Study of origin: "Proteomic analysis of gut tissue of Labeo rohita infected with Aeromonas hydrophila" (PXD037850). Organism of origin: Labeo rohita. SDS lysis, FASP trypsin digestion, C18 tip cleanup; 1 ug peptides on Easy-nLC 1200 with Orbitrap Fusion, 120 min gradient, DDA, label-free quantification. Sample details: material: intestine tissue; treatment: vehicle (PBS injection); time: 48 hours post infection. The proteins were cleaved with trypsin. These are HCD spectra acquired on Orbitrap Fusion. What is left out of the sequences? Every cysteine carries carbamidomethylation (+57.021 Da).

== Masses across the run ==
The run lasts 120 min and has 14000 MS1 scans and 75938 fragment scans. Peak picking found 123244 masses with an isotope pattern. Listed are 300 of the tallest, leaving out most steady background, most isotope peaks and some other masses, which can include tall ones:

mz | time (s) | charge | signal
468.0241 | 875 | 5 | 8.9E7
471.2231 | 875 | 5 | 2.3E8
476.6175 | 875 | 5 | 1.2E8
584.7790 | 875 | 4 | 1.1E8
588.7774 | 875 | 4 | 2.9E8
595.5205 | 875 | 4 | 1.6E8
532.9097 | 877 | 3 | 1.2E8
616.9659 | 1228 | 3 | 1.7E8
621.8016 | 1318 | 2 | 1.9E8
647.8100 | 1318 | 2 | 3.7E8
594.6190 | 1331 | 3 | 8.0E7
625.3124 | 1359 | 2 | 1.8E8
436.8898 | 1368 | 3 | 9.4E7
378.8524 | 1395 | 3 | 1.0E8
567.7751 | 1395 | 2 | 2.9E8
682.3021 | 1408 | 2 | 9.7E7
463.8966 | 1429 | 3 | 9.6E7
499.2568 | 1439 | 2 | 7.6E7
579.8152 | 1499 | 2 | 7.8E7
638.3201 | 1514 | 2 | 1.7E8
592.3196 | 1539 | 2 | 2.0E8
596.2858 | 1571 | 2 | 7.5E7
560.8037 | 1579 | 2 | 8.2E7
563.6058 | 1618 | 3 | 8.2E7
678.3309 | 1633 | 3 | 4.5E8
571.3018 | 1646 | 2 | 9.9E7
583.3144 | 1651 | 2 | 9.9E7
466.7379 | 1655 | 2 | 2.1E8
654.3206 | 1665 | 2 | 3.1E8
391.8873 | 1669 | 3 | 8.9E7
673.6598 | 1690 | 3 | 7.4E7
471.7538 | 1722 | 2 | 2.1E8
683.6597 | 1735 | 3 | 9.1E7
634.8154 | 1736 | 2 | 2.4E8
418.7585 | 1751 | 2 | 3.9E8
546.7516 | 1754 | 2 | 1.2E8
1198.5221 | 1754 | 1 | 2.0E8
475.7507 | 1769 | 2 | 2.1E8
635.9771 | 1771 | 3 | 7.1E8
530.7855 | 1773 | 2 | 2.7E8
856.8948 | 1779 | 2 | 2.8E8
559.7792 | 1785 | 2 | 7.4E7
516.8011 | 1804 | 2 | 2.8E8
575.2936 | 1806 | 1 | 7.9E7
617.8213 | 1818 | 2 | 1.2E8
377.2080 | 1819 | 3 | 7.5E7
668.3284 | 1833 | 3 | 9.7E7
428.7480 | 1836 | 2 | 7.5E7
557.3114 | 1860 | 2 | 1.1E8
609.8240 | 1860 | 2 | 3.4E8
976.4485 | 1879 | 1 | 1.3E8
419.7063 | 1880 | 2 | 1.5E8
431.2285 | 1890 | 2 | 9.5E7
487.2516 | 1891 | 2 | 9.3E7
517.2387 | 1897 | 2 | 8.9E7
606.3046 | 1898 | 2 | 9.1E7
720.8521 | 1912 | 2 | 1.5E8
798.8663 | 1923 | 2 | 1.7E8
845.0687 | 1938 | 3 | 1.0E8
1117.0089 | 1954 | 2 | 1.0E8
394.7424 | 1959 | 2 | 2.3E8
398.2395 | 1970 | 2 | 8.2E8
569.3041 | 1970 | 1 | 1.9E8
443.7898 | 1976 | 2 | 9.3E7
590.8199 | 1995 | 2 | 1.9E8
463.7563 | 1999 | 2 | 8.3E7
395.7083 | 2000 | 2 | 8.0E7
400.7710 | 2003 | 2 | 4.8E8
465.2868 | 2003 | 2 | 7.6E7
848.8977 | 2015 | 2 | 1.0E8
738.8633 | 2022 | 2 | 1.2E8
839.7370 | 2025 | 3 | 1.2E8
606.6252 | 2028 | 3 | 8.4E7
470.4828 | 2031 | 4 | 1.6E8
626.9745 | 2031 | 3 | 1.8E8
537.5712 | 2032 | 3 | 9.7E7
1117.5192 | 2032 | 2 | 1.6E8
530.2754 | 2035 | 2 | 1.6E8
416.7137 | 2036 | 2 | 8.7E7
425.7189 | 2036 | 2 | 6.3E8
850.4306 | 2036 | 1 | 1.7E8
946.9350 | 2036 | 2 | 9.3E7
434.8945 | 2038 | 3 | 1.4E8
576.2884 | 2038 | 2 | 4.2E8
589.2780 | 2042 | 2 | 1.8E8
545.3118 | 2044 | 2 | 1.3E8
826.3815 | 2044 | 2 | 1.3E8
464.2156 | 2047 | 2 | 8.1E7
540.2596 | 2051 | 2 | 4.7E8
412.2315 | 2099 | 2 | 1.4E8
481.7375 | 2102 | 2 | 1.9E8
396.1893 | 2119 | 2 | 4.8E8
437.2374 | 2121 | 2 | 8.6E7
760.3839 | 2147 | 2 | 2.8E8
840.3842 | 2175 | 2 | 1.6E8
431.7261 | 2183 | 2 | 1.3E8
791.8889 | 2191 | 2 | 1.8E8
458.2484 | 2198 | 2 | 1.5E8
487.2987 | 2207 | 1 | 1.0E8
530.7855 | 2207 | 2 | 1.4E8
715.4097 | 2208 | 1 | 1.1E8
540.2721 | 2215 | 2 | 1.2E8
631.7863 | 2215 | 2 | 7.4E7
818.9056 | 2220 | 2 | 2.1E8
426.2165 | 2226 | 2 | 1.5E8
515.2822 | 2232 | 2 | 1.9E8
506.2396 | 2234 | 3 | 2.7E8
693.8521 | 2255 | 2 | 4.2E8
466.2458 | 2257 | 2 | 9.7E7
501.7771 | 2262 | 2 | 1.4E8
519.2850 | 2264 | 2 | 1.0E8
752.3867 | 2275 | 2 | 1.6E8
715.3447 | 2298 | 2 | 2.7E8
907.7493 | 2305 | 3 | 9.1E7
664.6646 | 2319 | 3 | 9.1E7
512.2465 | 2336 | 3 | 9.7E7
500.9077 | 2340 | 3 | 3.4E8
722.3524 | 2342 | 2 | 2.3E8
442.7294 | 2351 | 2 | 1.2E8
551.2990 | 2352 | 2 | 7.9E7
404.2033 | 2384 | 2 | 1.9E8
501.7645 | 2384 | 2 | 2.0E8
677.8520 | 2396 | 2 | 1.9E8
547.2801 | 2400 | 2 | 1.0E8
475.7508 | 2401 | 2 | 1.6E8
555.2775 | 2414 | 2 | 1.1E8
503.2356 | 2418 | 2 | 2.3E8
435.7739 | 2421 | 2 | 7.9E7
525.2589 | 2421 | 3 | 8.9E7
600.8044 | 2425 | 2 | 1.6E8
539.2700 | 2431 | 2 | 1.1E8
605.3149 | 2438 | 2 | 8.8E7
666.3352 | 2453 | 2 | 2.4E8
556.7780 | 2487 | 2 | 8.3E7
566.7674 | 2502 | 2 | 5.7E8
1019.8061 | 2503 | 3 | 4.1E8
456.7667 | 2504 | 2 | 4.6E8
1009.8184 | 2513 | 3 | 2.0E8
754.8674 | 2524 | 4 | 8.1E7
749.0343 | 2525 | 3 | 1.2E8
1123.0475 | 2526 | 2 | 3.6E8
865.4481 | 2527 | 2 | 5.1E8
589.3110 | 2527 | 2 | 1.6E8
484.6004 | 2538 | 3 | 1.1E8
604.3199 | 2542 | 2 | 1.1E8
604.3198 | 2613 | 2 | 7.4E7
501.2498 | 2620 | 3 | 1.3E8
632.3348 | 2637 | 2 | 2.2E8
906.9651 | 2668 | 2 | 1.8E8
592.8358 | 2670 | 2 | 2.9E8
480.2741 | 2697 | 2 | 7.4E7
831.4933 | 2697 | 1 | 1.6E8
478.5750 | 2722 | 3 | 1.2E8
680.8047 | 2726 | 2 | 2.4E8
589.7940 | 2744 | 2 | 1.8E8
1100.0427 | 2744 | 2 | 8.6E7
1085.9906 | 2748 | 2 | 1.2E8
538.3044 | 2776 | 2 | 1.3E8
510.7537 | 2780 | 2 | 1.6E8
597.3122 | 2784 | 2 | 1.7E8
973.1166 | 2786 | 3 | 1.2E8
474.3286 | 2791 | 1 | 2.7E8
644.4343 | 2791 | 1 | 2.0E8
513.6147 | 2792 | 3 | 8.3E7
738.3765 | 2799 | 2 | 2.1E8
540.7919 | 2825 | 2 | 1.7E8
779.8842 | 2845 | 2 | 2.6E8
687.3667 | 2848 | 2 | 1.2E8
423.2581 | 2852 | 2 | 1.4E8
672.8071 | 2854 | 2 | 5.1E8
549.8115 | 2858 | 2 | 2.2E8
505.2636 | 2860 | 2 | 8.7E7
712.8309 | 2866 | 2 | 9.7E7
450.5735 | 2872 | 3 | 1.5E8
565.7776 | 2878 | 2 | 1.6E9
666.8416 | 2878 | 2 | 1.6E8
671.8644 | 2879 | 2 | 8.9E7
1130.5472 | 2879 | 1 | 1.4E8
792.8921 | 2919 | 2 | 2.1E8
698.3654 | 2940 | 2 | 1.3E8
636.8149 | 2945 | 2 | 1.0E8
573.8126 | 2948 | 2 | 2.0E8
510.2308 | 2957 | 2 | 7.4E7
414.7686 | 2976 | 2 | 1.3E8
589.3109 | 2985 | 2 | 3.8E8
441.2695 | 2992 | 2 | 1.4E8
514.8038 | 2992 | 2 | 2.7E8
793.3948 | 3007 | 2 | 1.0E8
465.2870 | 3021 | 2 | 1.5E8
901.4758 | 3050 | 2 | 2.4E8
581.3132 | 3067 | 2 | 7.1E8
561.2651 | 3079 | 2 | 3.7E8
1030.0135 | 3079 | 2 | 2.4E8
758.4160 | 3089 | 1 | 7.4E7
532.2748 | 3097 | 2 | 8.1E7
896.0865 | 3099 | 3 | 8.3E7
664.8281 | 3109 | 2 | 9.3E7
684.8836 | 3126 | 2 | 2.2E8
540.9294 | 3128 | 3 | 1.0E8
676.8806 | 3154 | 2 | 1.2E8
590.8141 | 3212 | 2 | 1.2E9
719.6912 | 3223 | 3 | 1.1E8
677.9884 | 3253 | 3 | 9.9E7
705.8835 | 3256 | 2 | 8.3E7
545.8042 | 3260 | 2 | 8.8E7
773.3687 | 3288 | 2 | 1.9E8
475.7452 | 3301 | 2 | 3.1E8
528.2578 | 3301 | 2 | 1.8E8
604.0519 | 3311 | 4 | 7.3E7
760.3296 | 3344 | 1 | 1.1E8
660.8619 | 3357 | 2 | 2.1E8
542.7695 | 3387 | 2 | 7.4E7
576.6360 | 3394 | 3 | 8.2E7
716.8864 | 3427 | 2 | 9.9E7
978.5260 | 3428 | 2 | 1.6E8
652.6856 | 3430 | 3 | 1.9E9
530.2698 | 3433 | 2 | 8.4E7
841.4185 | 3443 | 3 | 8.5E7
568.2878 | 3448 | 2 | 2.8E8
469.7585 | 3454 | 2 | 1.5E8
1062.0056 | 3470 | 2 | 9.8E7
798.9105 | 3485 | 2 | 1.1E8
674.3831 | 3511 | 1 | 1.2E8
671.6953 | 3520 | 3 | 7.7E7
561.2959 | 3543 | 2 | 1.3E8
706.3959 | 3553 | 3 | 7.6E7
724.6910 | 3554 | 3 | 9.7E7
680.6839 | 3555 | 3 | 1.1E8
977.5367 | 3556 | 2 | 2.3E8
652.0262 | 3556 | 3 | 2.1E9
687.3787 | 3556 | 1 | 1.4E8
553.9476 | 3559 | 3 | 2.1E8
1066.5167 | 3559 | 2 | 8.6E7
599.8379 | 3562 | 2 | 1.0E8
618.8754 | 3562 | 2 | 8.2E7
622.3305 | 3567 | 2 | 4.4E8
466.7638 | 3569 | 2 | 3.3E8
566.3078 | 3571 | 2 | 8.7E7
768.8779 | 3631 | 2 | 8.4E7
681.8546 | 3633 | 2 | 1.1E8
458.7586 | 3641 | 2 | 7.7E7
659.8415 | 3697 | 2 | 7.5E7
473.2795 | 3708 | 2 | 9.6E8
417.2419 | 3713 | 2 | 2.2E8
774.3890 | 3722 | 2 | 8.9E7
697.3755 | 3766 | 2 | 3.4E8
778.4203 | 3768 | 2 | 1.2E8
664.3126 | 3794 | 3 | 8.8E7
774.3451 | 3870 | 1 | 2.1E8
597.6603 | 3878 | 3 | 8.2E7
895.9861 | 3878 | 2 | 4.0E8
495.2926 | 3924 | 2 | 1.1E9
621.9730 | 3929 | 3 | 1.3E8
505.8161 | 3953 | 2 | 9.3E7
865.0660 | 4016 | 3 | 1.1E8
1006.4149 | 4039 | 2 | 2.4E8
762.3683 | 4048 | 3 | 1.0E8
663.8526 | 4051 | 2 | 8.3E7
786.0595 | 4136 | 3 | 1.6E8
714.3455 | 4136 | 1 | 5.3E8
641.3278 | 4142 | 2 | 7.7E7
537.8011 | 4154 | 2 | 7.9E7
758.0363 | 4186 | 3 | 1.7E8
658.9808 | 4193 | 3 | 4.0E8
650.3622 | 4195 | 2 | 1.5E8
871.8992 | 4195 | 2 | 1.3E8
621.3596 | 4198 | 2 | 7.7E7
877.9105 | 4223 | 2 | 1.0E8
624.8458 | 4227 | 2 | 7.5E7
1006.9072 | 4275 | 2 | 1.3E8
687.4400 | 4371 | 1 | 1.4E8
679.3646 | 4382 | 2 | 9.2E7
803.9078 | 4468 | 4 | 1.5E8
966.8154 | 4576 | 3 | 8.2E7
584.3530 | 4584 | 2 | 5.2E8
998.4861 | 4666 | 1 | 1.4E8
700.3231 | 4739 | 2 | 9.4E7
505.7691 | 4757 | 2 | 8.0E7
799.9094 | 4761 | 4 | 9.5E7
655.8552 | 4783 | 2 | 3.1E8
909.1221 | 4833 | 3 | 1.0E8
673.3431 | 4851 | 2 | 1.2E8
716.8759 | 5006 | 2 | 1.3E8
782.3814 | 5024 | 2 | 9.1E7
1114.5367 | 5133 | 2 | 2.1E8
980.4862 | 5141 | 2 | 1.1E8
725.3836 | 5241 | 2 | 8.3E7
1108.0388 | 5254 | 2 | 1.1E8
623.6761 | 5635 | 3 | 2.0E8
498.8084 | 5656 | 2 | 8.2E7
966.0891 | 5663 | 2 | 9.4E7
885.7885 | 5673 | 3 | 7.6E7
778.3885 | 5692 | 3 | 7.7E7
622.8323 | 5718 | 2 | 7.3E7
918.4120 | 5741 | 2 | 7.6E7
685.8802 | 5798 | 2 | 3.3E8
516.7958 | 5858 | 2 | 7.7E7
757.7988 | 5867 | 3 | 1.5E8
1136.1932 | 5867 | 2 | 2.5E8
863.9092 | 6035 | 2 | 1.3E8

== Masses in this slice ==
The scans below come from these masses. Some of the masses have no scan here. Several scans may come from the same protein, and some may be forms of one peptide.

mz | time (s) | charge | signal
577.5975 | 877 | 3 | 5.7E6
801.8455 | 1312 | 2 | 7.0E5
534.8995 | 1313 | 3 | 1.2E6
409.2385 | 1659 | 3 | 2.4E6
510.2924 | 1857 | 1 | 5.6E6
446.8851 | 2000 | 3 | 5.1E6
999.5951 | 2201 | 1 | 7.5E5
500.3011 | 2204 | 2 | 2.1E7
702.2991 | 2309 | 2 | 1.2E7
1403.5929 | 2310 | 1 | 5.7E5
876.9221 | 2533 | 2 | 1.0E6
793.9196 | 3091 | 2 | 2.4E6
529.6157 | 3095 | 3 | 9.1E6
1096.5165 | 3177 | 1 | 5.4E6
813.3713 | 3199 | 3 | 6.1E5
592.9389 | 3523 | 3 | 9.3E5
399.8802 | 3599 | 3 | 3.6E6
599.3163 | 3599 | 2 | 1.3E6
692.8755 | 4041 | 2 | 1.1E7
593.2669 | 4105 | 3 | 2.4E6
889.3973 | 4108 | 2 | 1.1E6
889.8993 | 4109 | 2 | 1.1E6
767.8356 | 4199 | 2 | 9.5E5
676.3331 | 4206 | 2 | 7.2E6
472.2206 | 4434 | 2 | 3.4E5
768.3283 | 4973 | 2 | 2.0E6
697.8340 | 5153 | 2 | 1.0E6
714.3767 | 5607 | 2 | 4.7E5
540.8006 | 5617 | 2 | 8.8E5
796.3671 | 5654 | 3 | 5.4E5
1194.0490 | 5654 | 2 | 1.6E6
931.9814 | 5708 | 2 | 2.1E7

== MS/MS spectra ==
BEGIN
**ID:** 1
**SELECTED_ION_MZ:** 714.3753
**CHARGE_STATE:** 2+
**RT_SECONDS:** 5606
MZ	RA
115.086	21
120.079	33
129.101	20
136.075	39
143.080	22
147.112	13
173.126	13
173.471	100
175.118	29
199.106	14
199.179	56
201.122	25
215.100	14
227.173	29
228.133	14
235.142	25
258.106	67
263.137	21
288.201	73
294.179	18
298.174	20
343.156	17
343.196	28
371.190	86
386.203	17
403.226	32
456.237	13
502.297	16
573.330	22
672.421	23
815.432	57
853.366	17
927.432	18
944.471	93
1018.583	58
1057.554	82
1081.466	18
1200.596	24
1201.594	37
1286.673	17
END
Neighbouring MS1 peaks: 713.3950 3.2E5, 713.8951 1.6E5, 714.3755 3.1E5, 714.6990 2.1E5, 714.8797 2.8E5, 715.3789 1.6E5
Rank 1: (+43.01)-VDILENQAVDLR (confidence 0.85)
Peak identities:
* 115.086 = a1
* 143.080 = b1
* 175.118 = y1
* 199.179 = internal IL-CO
* 215.100 = internal VD
* 227.173 = internal IL
* 258.106 = b2
* 288.201 = y2
* 343.196 = a3
* 371.190 = b3
* 386.203 = y3-NH3
* 403.226 = y3
* 502.297 = y4
* 573.330 = y5
* 815.432 = y7
* 944.471 = y8
* 1057.554 = y9

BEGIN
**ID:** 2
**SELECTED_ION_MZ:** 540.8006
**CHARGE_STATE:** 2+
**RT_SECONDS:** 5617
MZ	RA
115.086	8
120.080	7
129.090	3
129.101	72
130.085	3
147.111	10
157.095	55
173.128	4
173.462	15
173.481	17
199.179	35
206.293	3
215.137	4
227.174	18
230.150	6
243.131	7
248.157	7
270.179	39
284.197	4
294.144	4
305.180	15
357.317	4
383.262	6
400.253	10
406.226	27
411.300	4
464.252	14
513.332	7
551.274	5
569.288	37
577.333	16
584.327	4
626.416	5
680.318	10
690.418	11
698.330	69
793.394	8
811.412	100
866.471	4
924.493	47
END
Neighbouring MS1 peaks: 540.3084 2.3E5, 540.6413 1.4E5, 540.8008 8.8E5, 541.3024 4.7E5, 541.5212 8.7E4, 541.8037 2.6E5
Rank 1: (+43.01)-LLLEYTGTK (confidence 0.90)
Peak identities:
* 129.101 = a1
* 130.085 = y1-NH3
* 147.111 = y1
* 157.095 = b1
* 199.179 = internal LL-CO
* 215.137 = internal LE-CO
* 227.174 = internal LL
* 230.150 = y2-H2O
* 243.131 = internal LE
* 248.157 = y2
* 270.179 = b2
* 305.180 = y3
* 383.262 = b3
* 406.226 = y4
* 551.274 = y5-H2O
* 569.288 = y5
* 680.318 = y6-H2O
* 698.330 = y6
* 811.412 = y7
* 924.493 = y8

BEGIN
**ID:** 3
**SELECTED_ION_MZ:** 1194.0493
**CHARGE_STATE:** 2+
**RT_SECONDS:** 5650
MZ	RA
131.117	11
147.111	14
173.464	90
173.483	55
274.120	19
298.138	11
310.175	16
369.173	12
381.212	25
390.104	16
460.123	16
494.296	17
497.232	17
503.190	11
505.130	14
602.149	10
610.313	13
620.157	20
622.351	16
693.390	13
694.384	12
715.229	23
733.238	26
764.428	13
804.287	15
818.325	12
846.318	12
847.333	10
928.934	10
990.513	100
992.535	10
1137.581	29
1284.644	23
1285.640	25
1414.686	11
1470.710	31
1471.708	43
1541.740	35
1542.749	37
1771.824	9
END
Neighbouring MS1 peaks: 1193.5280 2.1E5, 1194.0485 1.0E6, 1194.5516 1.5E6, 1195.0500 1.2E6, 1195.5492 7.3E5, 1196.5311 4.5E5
Rank 1: LCGGDDDIAGEFFPEAAQIAYK (confidence 0.99)
Peak identities:
* 147.111 = y1
* 274.120 = b2
* 298.138 = internal PEA
* 310.175 = y2
* 369.173 = internal PEAA
* 381.212 = y3
* 390.104 = internal CGGD
* 494.296 = y4
* 497.232 = internal PEAAQ
* 503.190 = b5
* 610.313 = internal PEAAQI
* 622.351 = y5
* 693.390 = y6
* 715.229 = b7-H2O
* 733.238 = b7
* 764.428 = y7
* 818.325 = a8
* 846.318 = b8
* 990.513 = y9
* 1137.581 = y10
* 1284.644 = y11
* 1285.640 = y11 isotope
* 1470.710 = y13
* 1471.708 = y13 isotope
* 1541.740 = y14
* 1542.749 = y14 isotope

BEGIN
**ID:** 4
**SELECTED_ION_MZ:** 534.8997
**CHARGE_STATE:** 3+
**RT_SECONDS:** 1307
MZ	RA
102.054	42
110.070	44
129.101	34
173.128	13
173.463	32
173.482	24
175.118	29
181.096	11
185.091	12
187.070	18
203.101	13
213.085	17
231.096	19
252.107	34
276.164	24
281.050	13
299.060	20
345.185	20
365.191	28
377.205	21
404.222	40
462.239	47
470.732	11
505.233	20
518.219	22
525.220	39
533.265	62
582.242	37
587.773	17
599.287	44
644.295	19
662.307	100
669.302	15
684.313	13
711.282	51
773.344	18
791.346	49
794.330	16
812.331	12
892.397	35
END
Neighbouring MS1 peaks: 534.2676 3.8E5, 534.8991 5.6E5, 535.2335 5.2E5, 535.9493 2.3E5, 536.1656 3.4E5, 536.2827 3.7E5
Rank 1: HNLCGETEEEQTR (confidence 0.99)
Peak identities:
* 102.054 = immonium E
* 110.070 = immonium H
* 175.118 = y1
* 187.070 = internal GE
* 203.101 = internal ET-CO
* 213.085 = internal ET-H2O
* 231.096 = internal ET
* 252.107 = b2
* 276.164 = y2
* 365.191 = b3
* 404.222 = y3
* 525.220 = b4
* 533.265 = y4
* 582.242 = b5
* 644.295 = y5-H2O
* 662.307 = y5
* 711.282 = b6
* 773.344 = y6-H2O
* 791.346 = y6
* 812.331 = b7
* 892.397 = y7

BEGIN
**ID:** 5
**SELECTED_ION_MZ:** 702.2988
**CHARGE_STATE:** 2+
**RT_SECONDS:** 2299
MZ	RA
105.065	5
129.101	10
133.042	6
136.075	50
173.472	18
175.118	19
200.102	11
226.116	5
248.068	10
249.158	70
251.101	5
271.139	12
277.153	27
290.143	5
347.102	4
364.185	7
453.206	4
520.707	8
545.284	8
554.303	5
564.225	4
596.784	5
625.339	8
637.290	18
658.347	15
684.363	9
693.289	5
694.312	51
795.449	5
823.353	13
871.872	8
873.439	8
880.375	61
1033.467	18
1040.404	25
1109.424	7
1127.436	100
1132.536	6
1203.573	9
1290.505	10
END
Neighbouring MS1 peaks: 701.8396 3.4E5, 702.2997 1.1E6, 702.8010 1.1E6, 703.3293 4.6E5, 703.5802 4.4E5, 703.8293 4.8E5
Rank 1: LYSCGEGPSYDR (confidence 0.99)
Peak identities:
* 133.042 = immonium C(cam)
* 136.075 = immonium Y
* 175.118 = y1
* 248.068 = internal SC
* 249.158 = a2
* 251.101 = internal YS
* 277.153 = b2
* 290.143 = y2
* 347.102 = internal CGE
* 364.185 = b3
* 453.206 = y3
* 520.707 = y9^2
* 564.225 = y10^2
* 637.290 = y5
* 693.289 = precursor-H2O^2
* 694.312 = y6
* 823.353 = y7
* 880.375 = y8
* 1040.404 = y9
* 1109.424 = y10-H2O
* 1127.436 = y10
* 1290.505 = y11
Likely also present: AQAVCAEIEQQR (2+), giving b2 200.102, b3 271.139, y7 873.439, y8 1033.467, y9 1132.536, y10 1203.573

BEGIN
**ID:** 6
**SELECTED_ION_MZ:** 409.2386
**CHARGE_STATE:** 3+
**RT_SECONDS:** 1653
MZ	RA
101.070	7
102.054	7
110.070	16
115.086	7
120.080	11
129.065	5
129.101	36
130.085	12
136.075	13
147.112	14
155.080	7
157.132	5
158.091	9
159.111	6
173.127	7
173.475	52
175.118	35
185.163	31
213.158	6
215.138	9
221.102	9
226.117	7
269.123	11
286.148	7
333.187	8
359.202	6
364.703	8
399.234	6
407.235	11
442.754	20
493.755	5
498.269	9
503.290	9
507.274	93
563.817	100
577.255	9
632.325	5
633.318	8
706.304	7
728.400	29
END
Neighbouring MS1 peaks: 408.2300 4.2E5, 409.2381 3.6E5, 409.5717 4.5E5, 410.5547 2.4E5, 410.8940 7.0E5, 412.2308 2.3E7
Rank 1: VLERPQAVSAR (confidence 0.99)
Peak identities:
* 101.070 = immonium Q
* 102.054 = immonium E
* 158.091 = y1-NH3
* 175.118 = y1
* 185.163 = a2
* 213.158 = b2
* 226.117 = internal PQ
* 286.148 = internal ER
* 333.187 = y3
* 364.703 = y7^2
* 399.234 = internal LER
* 442.754 = y8^2
* 498.269 = y9-H2O^2
* 503.290 = y5
* 507.274 = y9^2
* 563.817 = y10^2
* 728.400 = y7

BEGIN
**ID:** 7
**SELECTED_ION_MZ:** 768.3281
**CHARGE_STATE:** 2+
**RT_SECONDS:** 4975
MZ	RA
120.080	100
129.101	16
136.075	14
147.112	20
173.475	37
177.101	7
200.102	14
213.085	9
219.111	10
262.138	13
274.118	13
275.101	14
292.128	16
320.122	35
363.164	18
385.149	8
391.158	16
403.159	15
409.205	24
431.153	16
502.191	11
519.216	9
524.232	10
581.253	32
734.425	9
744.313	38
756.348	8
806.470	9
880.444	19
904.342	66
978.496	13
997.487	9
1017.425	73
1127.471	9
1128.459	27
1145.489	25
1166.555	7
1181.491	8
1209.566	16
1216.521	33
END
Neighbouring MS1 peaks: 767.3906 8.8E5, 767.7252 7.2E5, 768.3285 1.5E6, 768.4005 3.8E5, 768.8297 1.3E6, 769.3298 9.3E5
Rank 1: N(+0.98)GFAQLCYGDFDK (confidence 0.95)
Peak identities:
* 120.080 = immonium F
* 129.101 = y1-H2O
* 136.075 = immonium Y
* 147.112 = y1
* 200.102 = internal AQ
* 219.111 = internal FA
* 262.138 = y2
* 274.118 = internal LC
* 292.128 = a3
* 320.122 = b3
* 363.164 = a4
* 391.158 = b4
* 409.205 = y3
* 502.191 = b5-NH3
* 519.216 = b5
* 524.232 = y4
* 581.253 = y5
* 744.313 = y6
* 904.342 = y7
* 1017.425 = y8
* 1127.471 = y9-H2O
* 1128.459 = y9-NH3
* 1145.489 = y9
* 1216.521 = y10

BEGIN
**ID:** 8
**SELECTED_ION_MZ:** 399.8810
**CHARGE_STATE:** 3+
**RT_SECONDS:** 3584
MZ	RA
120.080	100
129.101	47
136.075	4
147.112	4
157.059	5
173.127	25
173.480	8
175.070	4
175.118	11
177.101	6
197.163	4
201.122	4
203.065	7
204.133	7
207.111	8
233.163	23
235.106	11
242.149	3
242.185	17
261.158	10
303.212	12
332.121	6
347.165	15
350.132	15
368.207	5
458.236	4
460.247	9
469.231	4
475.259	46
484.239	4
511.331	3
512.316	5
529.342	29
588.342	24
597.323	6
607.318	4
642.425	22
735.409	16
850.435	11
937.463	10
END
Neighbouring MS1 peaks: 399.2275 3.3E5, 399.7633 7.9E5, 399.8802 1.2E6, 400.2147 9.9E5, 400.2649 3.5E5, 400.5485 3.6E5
Rank 1: LFSDFLGDRK (confidence 0.99)
Peak identities:
* 120.080 = immonium F
* 129.101 = y1-H2O
* 147.112 = y1
* 175.070 = internal SD-CO
* 203.065 = internal SD
* 207.111 = internal FS-CO
* 233.163 = a2
* 235.106 = internal FS
* 261.158 = b2
* 303.212 = y2
* 332.121 = internal FSD-H2O
* 350.132 = internal FSD
* 368.207 = y6^2
* 458.236 = y4-NH3
* 475.259 = y4
* 588.342 = y5
* 735.409 = y6
* 850.435 = y7
* 937.463 = y8

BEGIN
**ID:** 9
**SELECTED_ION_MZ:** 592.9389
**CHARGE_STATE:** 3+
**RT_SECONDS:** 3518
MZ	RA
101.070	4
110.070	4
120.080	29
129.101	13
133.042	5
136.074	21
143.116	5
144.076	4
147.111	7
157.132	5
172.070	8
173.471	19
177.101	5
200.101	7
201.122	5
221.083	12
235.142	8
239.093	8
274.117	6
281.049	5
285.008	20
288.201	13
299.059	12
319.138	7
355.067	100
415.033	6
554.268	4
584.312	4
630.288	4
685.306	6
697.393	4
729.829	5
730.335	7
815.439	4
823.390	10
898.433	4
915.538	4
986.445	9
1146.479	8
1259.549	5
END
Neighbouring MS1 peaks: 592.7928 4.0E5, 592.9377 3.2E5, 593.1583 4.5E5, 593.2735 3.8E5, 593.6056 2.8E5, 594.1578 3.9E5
Rank 1: NGFAQLCYGDFDKNK (confidence 0.99)
Peak identities:
* 101.070 = immonium Q
* 120.080 = immonium F
* 129.101 = y1-H2O
* 133.042 = immonium C(cam)
* 136.074 = immonium Y
* 144.076 = a2
* 147.111 = y1
* 172.070 = b2
* 319.138 = b3
* 630.288 = y10^2
* 685.306 = y11-H2O^2
* 729.829 = y12^2
* 730.335 = y12^2 isotope
* 823.390 = y7
* 986.445 = y8
* 1146.479 = y9
* 1259.549 = y10

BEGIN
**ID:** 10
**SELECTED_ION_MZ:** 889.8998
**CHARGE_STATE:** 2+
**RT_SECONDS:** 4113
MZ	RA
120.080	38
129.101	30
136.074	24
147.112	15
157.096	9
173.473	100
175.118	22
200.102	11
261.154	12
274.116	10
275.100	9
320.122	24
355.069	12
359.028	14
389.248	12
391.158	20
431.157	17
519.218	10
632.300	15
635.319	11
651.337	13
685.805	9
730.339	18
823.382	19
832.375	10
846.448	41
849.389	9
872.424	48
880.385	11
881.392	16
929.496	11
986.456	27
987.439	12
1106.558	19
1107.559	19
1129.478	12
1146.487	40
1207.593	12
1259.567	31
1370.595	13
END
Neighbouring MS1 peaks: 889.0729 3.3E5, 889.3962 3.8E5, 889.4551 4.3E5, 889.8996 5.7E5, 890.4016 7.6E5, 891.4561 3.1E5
Rank 1: N(+0.98)GFAQLCYGDFDKNK as its M+1 isotope (confidence 0.90)
Peak identities:
* 120.080 = immonium F
* 129.101 = y1-H2O
* 136.074 = immonium Y
* 147.112 = y1
* 200.102 = internal AQ
* 261.154 = y2
* 320.122 = b3
* 389.248 = y3
* 391.158 = b4
* 519.218 = b5
* 632.300 = b6
* 651.337 = y5
* 685.805 = y11-NH3^2
* 823.382 = y7
* 880.385 = precursor-H2O^2
* 986.456 = y8
* 1146.487 = y9
* 1259.567 = y10
* 1370.595 = y11-NH3

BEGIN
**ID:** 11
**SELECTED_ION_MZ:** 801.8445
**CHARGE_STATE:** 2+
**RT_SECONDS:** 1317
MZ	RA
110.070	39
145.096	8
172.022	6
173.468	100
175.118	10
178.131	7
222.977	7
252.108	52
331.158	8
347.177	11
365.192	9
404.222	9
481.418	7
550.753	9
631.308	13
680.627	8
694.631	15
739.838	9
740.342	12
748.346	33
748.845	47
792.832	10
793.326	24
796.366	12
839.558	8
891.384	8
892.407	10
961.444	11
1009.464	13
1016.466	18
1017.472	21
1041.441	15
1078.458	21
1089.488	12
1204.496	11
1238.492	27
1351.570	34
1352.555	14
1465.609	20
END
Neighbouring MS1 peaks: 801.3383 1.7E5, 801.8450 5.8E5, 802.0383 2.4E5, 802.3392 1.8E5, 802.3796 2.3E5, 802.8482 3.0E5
Same neutral mass as scan 4, at another charge and at about the same time. The peaks in common include that scan's b2, b3, y1 and y3.
Rank 1: HNLCGETEEEQTR (confidence 0.99)
Peak identities:
* 110.070 = immonium H
* 175.118 = y1
* 252.108 = b2
* 347.177 = b3-H2O
* 365.192 = b3
* 404.222 = y3
* 792.832 = precursor-H2O^2
* 793.326 = precursor-NH3^2
* 1078.458 = y9
* 1238.492 = y10
* 1351.570 = y11
* 1465.609 = y12

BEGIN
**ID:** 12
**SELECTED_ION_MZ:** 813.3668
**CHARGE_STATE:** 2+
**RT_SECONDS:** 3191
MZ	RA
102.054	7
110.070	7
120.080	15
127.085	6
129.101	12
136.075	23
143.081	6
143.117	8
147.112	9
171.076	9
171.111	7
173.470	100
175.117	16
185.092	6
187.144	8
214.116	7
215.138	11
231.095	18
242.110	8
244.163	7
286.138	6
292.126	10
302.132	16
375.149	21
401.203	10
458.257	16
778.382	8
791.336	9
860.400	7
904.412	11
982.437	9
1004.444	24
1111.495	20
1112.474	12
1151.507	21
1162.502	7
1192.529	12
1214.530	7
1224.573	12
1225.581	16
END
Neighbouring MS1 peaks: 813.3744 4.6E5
Rank 1: TSADVFGSSADEPDVK as its M+1 isotope (confidence 0.90)
Peak identities:
* 102.054 = immonium E
* 120.080 = immonium F
* 129.101 = y1-H2O
* 147.112 = y1
* 171.076 = b2-H2O
* 242.110 = b3-H2O
* 286.138 = internal ADV
* 292.126 = internal FGS
* 375.149 = b4
* 458.257 = y4
* 860.400 = y8
* 1004.444 = y10
* 1151.507 = y11

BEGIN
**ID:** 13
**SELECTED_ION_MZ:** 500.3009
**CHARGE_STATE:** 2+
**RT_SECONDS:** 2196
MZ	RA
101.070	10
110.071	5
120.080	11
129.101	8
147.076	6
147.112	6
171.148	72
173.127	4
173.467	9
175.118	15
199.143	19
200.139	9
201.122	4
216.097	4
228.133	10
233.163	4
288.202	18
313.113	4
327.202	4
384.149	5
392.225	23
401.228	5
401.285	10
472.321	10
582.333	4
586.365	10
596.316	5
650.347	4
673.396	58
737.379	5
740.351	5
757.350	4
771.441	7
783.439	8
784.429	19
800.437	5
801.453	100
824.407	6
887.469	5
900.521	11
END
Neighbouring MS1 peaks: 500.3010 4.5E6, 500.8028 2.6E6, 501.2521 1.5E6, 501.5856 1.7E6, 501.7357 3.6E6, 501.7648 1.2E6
Rank 1: VVQSNAILR (confidence 0.99)
Peak identities:
* 101.070 = immonium Q
* 171.148 = a2
* 175.118 = y1
* 199.143 = b2
* 200.139 = internal VQ-CO
* 216.097 = internal QS
* 228.133 = internal VQ
* 288.202 = y2
* 327.202 = b3
* 392.225 = y7-H2O^2
* 401.228 = y7^2
* 401.285 = y3
* 472.321 = y4
* 586.365 = y5
* 673.396 = y6
* 783.439 = y7-H2O
* 784.429 = y7-NH3
* 801.453 = y7
* 900.521 = y8

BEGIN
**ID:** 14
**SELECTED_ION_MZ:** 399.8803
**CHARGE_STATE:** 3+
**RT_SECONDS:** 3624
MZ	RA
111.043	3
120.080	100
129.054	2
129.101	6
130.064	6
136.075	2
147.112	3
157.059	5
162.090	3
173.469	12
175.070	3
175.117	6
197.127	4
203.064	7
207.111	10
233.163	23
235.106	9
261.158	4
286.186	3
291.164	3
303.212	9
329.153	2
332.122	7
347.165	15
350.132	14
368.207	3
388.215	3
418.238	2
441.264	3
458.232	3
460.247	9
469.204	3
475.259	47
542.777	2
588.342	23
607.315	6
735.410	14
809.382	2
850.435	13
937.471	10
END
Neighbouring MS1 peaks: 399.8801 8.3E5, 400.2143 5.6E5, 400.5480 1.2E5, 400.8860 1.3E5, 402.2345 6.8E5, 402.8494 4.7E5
The same precursor as scan 8. Recurring here: scan 8's y1, y2, y4, y5, y6, y6^2, y7 and y8.
Rank 1: LFSDFLGDRK (confidence 0.99)
Peak identities:
* 120.080 = immonium F
* 129.101 = y1-H2O
* 147.112 = y1
* 175.070 = internal SD-CO
* 203.064 = internal SD
* 207.111 = internal FS-CO
* 233.163 = a2
* 235.106 = internal FS
* 261.158 = b2
* 286.186 = y2-NH3
* 303.212 = y2
* 329.153 = internal GDR
* 332.122 = internal FSD-H2O
* 350.132 = internal FSD
* 368.207 = y6^2
* 418.238 = y3
* 458.232 = y4-NH3
* 475.259 = y4
* 588.342 = y5
* 735.410 = y6
* 850.435 = y7
* 937.471 = y8

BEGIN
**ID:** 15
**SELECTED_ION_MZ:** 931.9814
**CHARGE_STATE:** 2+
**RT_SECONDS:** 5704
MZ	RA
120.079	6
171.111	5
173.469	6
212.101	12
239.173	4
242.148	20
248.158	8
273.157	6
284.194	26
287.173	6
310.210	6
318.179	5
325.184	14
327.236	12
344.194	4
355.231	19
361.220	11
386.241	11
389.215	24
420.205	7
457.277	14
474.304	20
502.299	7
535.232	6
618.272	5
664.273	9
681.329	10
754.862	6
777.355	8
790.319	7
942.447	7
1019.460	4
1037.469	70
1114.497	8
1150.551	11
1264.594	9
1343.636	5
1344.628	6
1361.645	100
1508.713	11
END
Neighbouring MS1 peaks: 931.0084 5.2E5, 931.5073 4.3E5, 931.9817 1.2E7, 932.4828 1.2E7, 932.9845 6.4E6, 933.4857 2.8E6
Rank 1: LGLAFPNLPYLEDGDTK (confidence 0.99)
Peak identities:
* 120.079 = immonium F
* 171.111 = b2
* 212.101 = internal PN
* 242.148 = internal GLA
* 248.158 = y2
* 284.194 = b3
* 325.184 = internal PNL
* 327.236 = a4
* 355.231 = b4
* 389.215 = internal GLAF
* 420.205 = y4
* 474.304 = a5
* 502.299 = b5
* 535.232 = y5
* 618.272 = internal PYLED
* 664.273 = y6
* 681.329 = y12^2
* 754.862 = y13^2
* 777.355 = y7
* 1019.460 = y9-H2O
* 1037.469 = y9
* 1150.551 = y10
* 1264.594 = y11
* 1343.636 = y12-H2O
* 1344.628 = y12-NH3
* 1361.645 = y12
* 1508.713 = y13

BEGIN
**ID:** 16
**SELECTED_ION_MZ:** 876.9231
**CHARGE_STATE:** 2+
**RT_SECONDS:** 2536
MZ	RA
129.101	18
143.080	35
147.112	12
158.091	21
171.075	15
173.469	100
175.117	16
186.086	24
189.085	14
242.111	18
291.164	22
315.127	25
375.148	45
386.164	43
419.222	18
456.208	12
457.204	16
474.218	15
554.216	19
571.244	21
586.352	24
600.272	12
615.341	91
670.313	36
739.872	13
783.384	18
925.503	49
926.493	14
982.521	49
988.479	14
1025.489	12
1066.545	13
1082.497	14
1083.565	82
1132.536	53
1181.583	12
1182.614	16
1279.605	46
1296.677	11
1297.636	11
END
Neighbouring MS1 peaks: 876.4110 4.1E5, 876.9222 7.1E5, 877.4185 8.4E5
Rank 1: TSADVFGSSADEPDVKK (confidence 0.90)
Peak identities:
* 129.101 = y1-H2O
* 147.112 = y1
* 171.075 = b2-H2O
* 189.085 = b2
* 242.111 = b3-H2O
* 375.148 = b4
* 456.208 = b5-H2O
* 474.218 = b5
* 586.352 = y5
* 988.479 = y9
* 1132.536 = y11
* 1279.605 = y12

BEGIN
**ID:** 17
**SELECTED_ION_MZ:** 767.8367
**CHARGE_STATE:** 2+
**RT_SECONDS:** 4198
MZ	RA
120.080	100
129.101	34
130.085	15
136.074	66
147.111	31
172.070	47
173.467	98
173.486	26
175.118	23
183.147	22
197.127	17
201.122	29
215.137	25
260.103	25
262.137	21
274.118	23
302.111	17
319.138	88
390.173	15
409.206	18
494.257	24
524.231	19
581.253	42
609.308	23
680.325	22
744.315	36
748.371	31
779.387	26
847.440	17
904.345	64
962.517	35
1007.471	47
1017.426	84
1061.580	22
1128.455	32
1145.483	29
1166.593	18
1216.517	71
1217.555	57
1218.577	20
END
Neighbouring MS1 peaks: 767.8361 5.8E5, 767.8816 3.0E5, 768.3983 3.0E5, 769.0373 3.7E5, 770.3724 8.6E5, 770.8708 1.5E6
Against scan 7, the neutral mass is about 0.98 Da lighter. Recurring here: scan 7's y3, y4, y5, y6, y7, y8, y9 and y10. Shifted by that mass: that scan's b3 to 319.138, b4 to 390.173.
Rank 1: NGFAQLCYGDFDK (confidence 0.99)
Peak identities:
* 120.080 = immonium F
* 129.101 = y1-H2O
* 130.085 = y1-NH3
* 136.074 = immonium Y
* 147.111 = y1
* 172.070 = b2
* 262.137 = y2
* 274.118 = internal LC
* 302.111 = b3-NH3
* 319.138 = b3
* 390.173 = b4
* 409.206 = y3
* 524.231 = y4
* 581.253 = y5
* 744.315 = y6
* 904.345 = y7
* 1017.426 = y8
* 1128.455 = y9-NH3
* 1145.483 = y9
* 1216.517 = y10

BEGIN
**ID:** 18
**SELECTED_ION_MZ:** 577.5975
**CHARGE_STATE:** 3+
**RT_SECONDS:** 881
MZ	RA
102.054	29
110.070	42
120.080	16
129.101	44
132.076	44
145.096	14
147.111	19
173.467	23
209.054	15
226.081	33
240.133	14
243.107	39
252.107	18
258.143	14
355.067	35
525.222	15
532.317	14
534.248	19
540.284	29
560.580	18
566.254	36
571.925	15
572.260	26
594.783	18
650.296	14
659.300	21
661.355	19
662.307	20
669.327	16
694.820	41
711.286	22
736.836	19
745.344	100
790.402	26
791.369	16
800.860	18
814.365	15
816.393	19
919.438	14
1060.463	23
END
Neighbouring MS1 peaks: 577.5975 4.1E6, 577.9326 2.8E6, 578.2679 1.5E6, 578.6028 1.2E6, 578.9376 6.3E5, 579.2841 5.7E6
Rank 1: unknown

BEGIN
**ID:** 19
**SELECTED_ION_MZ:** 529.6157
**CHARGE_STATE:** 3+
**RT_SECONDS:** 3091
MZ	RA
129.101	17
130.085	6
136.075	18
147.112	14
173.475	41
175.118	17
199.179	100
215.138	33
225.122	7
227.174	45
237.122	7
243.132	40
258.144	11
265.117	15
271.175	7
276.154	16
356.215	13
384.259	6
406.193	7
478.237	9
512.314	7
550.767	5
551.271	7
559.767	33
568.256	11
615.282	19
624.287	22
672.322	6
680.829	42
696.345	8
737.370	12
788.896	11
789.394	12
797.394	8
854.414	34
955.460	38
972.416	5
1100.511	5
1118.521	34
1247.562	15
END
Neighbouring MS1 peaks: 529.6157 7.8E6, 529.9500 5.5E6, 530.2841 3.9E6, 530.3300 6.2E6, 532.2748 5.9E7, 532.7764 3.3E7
Rank 1: LLLEYTGTKYEEK (confidence 0.99)
Peak identities:
* 129.101 = y1-H2O
* 130.085 = y1-NH3
* 136.075 = immonium Y
* 147.112 = y1
* 199.179 = a2
* 215.138 = internal LE-CO
* 225.122 = internal LE-H2O
* 227.174 = b2
* 237.122 = internal YT-CO
* 243.132 = internal LE
* 258.144 = y2-H2O
* 265.117 = internal YT
* 276.154 = y2
* 356.215 = internal LLE
* 406.193 = internal LEY
* 478.237 = y8^2
* 550.767 = y9-H2O^2
* 559.767 = y9^2
* 568.256 = y4
* 615.282 = y10-H2O^2
* 624.287 = y10^2
* 672.322 = y11-NH3^2
* 680.829 = y11^2
* 696.345 = y5
* 737.370 = y12^2
* 797.394 = y6
* 854.414 = y7
* 955.460 = y8
* 1100.511 = y9-H2O
* 1118.521 = y9
* 1247.562 = y10

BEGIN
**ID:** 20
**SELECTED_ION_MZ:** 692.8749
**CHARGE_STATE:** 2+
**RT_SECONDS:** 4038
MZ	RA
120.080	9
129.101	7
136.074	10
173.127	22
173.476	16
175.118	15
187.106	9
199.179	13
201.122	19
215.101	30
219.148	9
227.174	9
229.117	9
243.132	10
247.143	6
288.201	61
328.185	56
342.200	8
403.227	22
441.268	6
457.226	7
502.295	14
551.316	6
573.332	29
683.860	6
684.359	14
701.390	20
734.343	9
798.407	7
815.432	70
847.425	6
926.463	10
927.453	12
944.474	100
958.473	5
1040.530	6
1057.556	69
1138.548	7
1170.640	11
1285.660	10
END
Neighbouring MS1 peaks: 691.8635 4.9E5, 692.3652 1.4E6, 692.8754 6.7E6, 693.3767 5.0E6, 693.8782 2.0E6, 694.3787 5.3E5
Relative to scan 1, this peptide measures about 43.00 Da lighter. Shared peaks include that scan's y1, y2, y3, y4, y5, y7, y8 and y9. Moved by the same mass: scan 1's b2 to 215.101, b3 to 328.185.
Rank 1: VDILENQAVDLR (confidence 0.99)
Peak identities:
* 175.118 = y1
* 187.106 = a2
* 199.179 = internal IL-CO
* 201.122 = internal DI-CO
* 215.101 = b2
* 227.174 = internal IL
* 229.117 = internal DI
* 243.132 = internal LE
* 288.201 = y2
* 328.185 = b3
* 342.200 = internal DIL
* 403.227 = y3
* 441.268 = b4
* 502.295 = y4
* 573.332 = y5
* 683.860 = precursor-H2O^2
* 701.390 = y6
* 798.407 = y7-NH3
* 815.432 = y7
* 926.463 = y8-H2O
* 927.453 = y8-NH3
* 944.474 = y8
* 1040.530 = y9-NH3
* 1057.556 = y9
* 1170.640 = y10
* 1285.660 = y11

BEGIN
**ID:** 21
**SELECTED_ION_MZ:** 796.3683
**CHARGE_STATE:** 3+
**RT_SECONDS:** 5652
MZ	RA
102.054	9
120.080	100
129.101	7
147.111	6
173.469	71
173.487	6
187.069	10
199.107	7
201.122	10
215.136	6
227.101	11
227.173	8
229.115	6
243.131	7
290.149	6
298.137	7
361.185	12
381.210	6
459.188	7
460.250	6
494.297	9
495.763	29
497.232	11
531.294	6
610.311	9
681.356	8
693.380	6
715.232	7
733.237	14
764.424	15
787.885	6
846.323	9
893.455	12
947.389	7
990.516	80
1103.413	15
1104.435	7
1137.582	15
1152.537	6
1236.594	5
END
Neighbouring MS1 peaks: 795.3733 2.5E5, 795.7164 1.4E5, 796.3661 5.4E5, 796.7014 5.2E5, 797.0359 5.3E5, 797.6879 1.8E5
Same neutral mass as scan 3, at another charge and at about the same time. The peaks in common include that scan's b8, y1, y3, y4, y6, y7, y9 and y10.
Rank 1: LCGGDDDIAGEFFPEAAQIAYK (confidence 0.90)
Peak identities:
* 102.054 = immonium E
* 120.080 = immonium F
* 129.101 = y1-H2O
* 147.111 = y1
* 187.069 = internal GE
* 199.107 = internal PE-CO
* 201.122 = internal DI-CO
* 227.101 = internal PE
* 229.115 = internal DI
* 298.137 = internal PEA
* 381.210 = y3
* 494.297 = y4
* 495.763 = y9^2
* 497.232 = internal PEAAQ
* 610.311 = internal PEAAQI
* 693.380 = y6
* 715.232 = b7-H2O
* 733.237 = b7
* 764.424 = y7
* 846.323 = b8
* 893.455 = y8
* 990.516 = y9
* 1103.413 = b11
* 1137.582 = y10

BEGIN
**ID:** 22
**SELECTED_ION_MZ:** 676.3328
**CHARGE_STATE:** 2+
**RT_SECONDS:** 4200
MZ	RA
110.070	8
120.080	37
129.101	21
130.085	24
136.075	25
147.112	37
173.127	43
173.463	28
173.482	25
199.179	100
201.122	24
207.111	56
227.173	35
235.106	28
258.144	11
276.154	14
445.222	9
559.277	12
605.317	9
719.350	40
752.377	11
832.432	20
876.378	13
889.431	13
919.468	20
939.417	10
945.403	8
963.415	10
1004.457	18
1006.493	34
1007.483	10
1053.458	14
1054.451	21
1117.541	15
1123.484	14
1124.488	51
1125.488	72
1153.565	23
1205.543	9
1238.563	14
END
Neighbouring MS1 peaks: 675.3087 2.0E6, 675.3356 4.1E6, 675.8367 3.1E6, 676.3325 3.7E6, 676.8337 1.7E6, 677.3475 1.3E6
Rank 1: SFLDHFESLEK (confidence 0.99)
Peak identities:
* 110.070 = immonium H
* 120.080 = immonium F
* 129.101 = y1-H2O
* 130.085 = y1-NH3
* 147.112 = y1
* 207.111 = a2
* 235.106 = b2
* 258.144 = y2-H2O
* 276.154 = y2
* 445.222 = y7^2
* 559.277 = y9^2
* 605.317 = y5
* 752.377 = y6
* 876.378 = b7
* 889.431 = y7
* 945.403 = b8-H2O
* 963.415 = b8
* 1004.457 = y8
* 1117.541 = y9
* 1205.543 = b10

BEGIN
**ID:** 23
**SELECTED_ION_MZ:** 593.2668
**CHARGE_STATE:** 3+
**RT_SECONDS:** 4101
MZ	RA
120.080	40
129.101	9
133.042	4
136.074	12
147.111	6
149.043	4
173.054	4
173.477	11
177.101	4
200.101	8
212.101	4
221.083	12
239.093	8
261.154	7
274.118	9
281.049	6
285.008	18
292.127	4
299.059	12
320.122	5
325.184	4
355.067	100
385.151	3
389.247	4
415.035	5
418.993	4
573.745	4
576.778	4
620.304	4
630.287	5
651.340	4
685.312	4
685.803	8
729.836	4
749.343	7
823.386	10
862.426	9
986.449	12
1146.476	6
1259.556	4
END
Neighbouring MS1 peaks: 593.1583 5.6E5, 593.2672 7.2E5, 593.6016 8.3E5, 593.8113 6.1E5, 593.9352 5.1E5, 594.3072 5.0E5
Relative to scan 9, the neutral mass is about 0.98 Da heavier. The peaks in common include that scan's y1, y7, y8, y9, y10, y10^2 and y12^2. Shifted by that mass: that scan's b2 to 173.054, b3 to 320.122.
Rank 1: N(+0.98)GFAQLCYGDFDKNK (confidence 0.95)
Peak identities:
* 120.080 = immonium F
* 129.101 = y1-H2O
* 133.042 = immonium C(cam)
* 136.074 = immonium Y
* 147.111 = y1
* 173.054 = b2
* 261.154 = y2
* 292.127 = a3
* 320.122 = b3
* 389.247 = y3
* 573.745 = y9^2
* 630.287 = y10^2
* 651.340 = y5
* 685.312 = y11-H2O^2
* 685.803 = y11-NH3^2
* 729.836 = y12^2
* 749.343 = y6-NH3
* 823.386 = y7
* 986.449 = y8
* 1146.476 = y9
* 1259.556 = y10

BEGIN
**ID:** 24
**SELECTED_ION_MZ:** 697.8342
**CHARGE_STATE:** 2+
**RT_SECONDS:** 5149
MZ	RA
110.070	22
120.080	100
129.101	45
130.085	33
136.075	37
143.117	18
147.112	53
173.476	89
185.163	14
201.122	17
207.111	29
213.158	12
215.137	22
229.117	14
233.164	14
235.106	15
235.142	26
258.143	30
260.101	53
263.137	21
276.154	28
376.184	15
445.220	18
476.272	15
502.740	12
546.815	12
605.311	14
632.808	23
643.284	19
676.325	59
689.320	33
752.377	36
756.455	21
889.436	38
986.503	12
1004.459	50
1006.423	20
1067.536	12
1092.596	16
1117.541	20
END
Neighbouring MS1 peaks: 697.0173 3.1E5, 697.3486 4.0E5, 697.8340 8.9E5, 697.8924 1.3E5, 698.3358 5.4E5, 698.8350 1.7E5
Compared with scan 22, this peptide measures about 43.00 Da heavier. Recurring here: scan 22's y1, y2, y5, y6, y7, y7^2, y8 and y9. Moved by the same mass: scan 22's b8 to 1006.423.
Rank 1: (+43.01)-SFLDHFESLEK (confidence 0.90)
Peak identities:
* 110.070 = immonium H
* 120.080 = immonium F
* 129.101 = y1-H2O
* 130.085 = y1-NH3
* 147.112 = y1
* 201.122 = internal SL
* 229.117 = internal LD
* 258.143 = y2-H2O
* 260.101 = b2-H2O
* 276.154 = y2
* 376.184 = internal FLD
* 445.220 = y7^2
* 476.272 = y4
* 502.740 = y8^2
* 605.311 = y5
* 632.808 = y10^2
* 643.284 = b5
* 689.320 = precursor-NH3^2
* 752.377 = y6
* 889.436 = y7
* 1004.459 = y8
* 1006.423 = b8
* 1117.541 = y9

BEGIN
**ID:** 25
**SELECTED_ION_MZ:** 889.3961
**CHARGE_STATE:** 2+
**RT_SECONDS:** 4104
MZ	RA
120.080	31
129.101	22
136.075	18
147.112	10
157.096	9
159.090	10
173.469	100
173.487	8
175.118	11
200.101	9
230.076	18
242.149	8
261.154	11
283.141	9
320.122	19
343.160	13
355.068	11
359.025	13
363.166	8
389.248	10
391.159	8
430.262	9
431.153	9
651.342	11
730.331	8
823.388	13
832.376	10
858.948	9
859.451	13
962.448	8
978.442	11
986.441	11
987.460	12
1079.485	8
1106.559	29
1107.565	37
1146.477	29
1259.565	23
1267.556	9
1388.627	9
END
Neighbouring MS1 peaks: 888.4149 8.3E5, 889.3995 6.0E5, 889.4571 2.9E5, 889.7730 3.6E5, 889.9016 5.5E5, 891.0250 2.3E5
Same neutral mass as scan 23, in a different charge state and at about the same time. The peaks in common include that scan's y1, y2, y3, y5, y7, y8, y9 and y10.
Rank 1: N(+0.98)GFAQLCYGDFDKNK (confidence 0.90)
Peak identities:
* 120.080 = immonium F
* 129.101 = y1-H2O
* 136.075 = immonium Y
* 147.112 = y1
* 261.154 = y2
* 320.122 = b3
* 363.166 = a4
* 389.248 = y3
* 391.159 = b4
* 651.342 = y5
* 823.388 = y7
* 986.441 = y8
* 1146.477 = y9
* 1259.565 = y10

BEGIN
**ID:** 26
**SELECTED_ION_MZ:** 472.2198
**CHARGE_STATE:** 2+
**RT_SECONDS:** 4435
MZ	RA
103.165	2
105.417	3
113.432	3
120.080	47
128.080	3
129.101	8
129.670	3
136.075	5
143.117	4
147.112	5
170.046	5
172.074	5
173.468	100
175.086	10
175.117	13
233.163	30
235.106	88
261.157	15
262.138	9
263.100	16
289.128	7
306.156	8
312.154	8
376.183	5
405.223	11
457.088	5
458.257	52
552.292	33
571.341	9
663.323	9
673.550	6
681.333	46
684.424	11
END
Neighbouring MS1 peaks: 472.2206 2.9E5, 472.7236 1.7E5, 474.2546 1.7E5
Rank 1: DFEFVMR (confidence 0.99)
Peak identities:
* 120.080 = immonium F
* 175.117 = y1
* 235.106 = a2
* 263.100 = b2
* 289.128 = y2-NH3
* 306.156 = y2
* 376.183 = internal EFV
* 405.223 = y3
* 552.292 = y4
* 663.323 = y5-H2O
* 681.333 = y5

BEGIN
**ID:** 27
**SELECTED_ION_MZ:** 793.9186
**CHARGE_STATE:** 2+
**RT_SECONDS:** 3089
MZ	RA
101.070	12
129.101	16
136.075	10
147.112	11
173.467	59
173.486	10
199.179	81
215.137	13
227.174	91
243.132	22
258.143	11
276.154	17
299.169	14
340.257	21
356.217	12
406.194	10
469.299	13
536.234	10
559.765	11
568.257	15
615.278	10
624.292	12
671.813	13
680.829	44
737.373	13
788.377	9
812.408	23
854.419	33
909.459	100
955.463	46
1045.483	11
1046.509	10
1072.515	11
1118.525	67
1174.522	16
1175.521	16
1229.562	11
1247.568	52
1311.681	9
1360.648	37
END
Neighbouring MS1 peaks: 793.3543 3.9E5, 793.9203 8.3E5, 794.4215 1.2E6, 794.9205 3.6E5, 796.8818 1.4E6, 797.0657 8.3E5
Same neutral mass as scan 19, in a different charge state and at about the same time. The peaks in common include that scan's y7, y8, y9, y9^2, y10, y10^2, y11^2 and y12^2.
Rank 1: LLLEYTGTKYEEK (confidence 0.99)
Peak identities:
* 129.101 = y1-H2O
* 136.075 = immonium Y
* 147.112 = y1
* 199.179 = a2
* 215.137 = internal LE-CO
* 227.174 = b2
* 243.132 = internal LE
* 258.143 = y2-H2O
* 276.154 = y2
* 340.257 = b3
* 356.217 = internal LLE
* 406.194 = internal LEY
* 469.299 = b4
* 559.765 = y9^2
* 568.257 = y4
* 615.278 = y10-H2O^2
* 624.292 = y10^2
* 680.829 = y11^2
* 737.373 = y12^2
* 854.419 = y7
* 955.463 = y8
* 1118.525 = y9
* 1229.562 = y10-H2O
* 1247.568 = y10
* 1311.681 = b11
* 1360.648 = y11

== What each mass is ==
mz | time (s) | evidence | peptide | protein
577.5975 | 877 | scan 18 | no label | -
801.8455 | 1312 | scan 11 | HNLCGETEEEQTR | glutathione transferase (A0A498LT46)
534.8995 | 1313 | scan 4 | HNLCGETEEEQTR | glutathione transferase (A0A498LT46)
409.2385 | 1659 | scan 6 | VLERPQAVSAR | X-ray repair cross-complementing 5 (A0A498MAX0)
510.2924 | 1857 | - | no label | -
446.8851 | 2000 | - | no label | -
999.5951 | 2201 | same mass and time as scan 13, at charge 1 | VVQSNAILR | glutathione transferase (A0A498LT46)
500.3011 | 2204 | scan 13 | VVQSNAILR | glutathione transferase (A0A498LT46)
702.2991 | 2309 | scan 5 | LYSCGEGPSYDR | glutathione transferase (A0A498LT46)
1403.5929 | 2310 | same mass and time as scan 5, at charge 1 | LYSCGEGPSYDR | glutathione transferase (A0A498LT46)
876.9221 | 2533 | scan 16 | TSADVFGSSADEPDVKK | X-ray repair cross-complementing 5 (A0A498MAX0)
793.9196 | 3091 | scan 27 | LLLEYTGTKYEEK | glutathione transferase (A0A498LT46)
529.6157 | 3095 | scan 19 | LLLEYTGTKYEEK | glutathione transferase (A0A498LT46)
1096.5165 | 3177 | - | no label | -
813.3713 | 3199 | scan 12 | TSADVFGSSADEPDVK as its M+1 isotope | X-ray repair cross-complementing 5 (A0A498MAX0)
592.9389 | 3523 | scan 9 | NGFAQLCYGDFDKNK | glutathione transferase (A0A498LT46)
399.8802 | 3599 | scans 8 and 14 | LFSDFLGDRK | glutathione transferase (A0A498LT46)
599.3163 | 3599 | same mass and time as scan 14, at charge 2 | LFSDFLGDRK | glutathione transferase (A0A498LT46)
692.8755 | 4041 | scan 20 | VDILENQAVDLR | glutathione transferase (A0A498LT46)
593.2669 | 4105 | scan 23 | N(+0.98)GFAQLCYGDFDKNK | glutathione transferase (A0A498LT46)
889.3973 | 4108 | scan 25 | N(+0.98)GFAQLCYGDFDKNK | glutathione transferase (A0A498LT46)
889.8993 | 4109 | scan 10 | N(+0.98)GFAQLCYGDFDKNK as its M+1 isotope | glutathione transferase (A0A498LT46)
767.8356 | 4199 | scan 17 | NGFAQLCYGDFDK | glutathione transferase (A0A498LT46)
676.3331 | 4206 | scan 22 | SFLDHFESLEK | glutathione transferase (A0A498LT46)
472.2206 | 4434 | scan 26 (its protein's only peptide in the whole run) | DFEFVMR | Forkhead box protein K1 (A0ABQ8MTF2) (rests on one peptide)
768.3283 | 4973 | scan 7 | N(+0.98)GFAQLCYGDFDK | glutathione transferase (A0A498LT46)
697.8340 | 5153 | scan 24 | (+43.01)-SFLDHFESLEK | glutathione transferase (A0A498LT46)
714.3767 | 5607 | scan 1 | (+43.01)-VDILENQAVDLR | glutathione transferase (A0A498LT46)
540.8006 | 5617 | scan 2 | (+43.01)-LLLEYTGTK | glutathione transferase (A0A498LT46)
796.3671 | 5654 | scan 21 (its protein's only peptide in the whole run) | LCGGDDDIAGEFFPEAAQIAYK | Annexin (A0ABQ8M294) (rests on one peptide)
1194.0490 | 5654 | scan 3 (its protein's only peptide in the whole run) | LCGGDDDIAGEFFPEAAQIAYK | Annexin (A0ABQ8M294) (rests on one peptide)
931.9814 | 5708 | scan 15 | LGLAFPNLPYLEDGDTK | glutathione transferase (A0A498LT46)

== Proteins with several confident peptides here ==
- Scans 1, 2, 4, 5, 7, 8, 9, 10, 11, 13, 14, 15, 17, 19, 20, 22, 23, 24, 25 and 27: 11 peptides of glutathione transferase (ROHU_018501, A0A498LT46). These scans cover residues 52-76, 86-111, 117-156, 169-178 and 215-225 of its 252 residues.
- Scans 6, 12 and 16: 3 peptides of X-ray repair cross-complementing 5 (ROHU_008204, A0A498MAX0). These scans cover residues 11-21 and 46-62 of its 227 residues.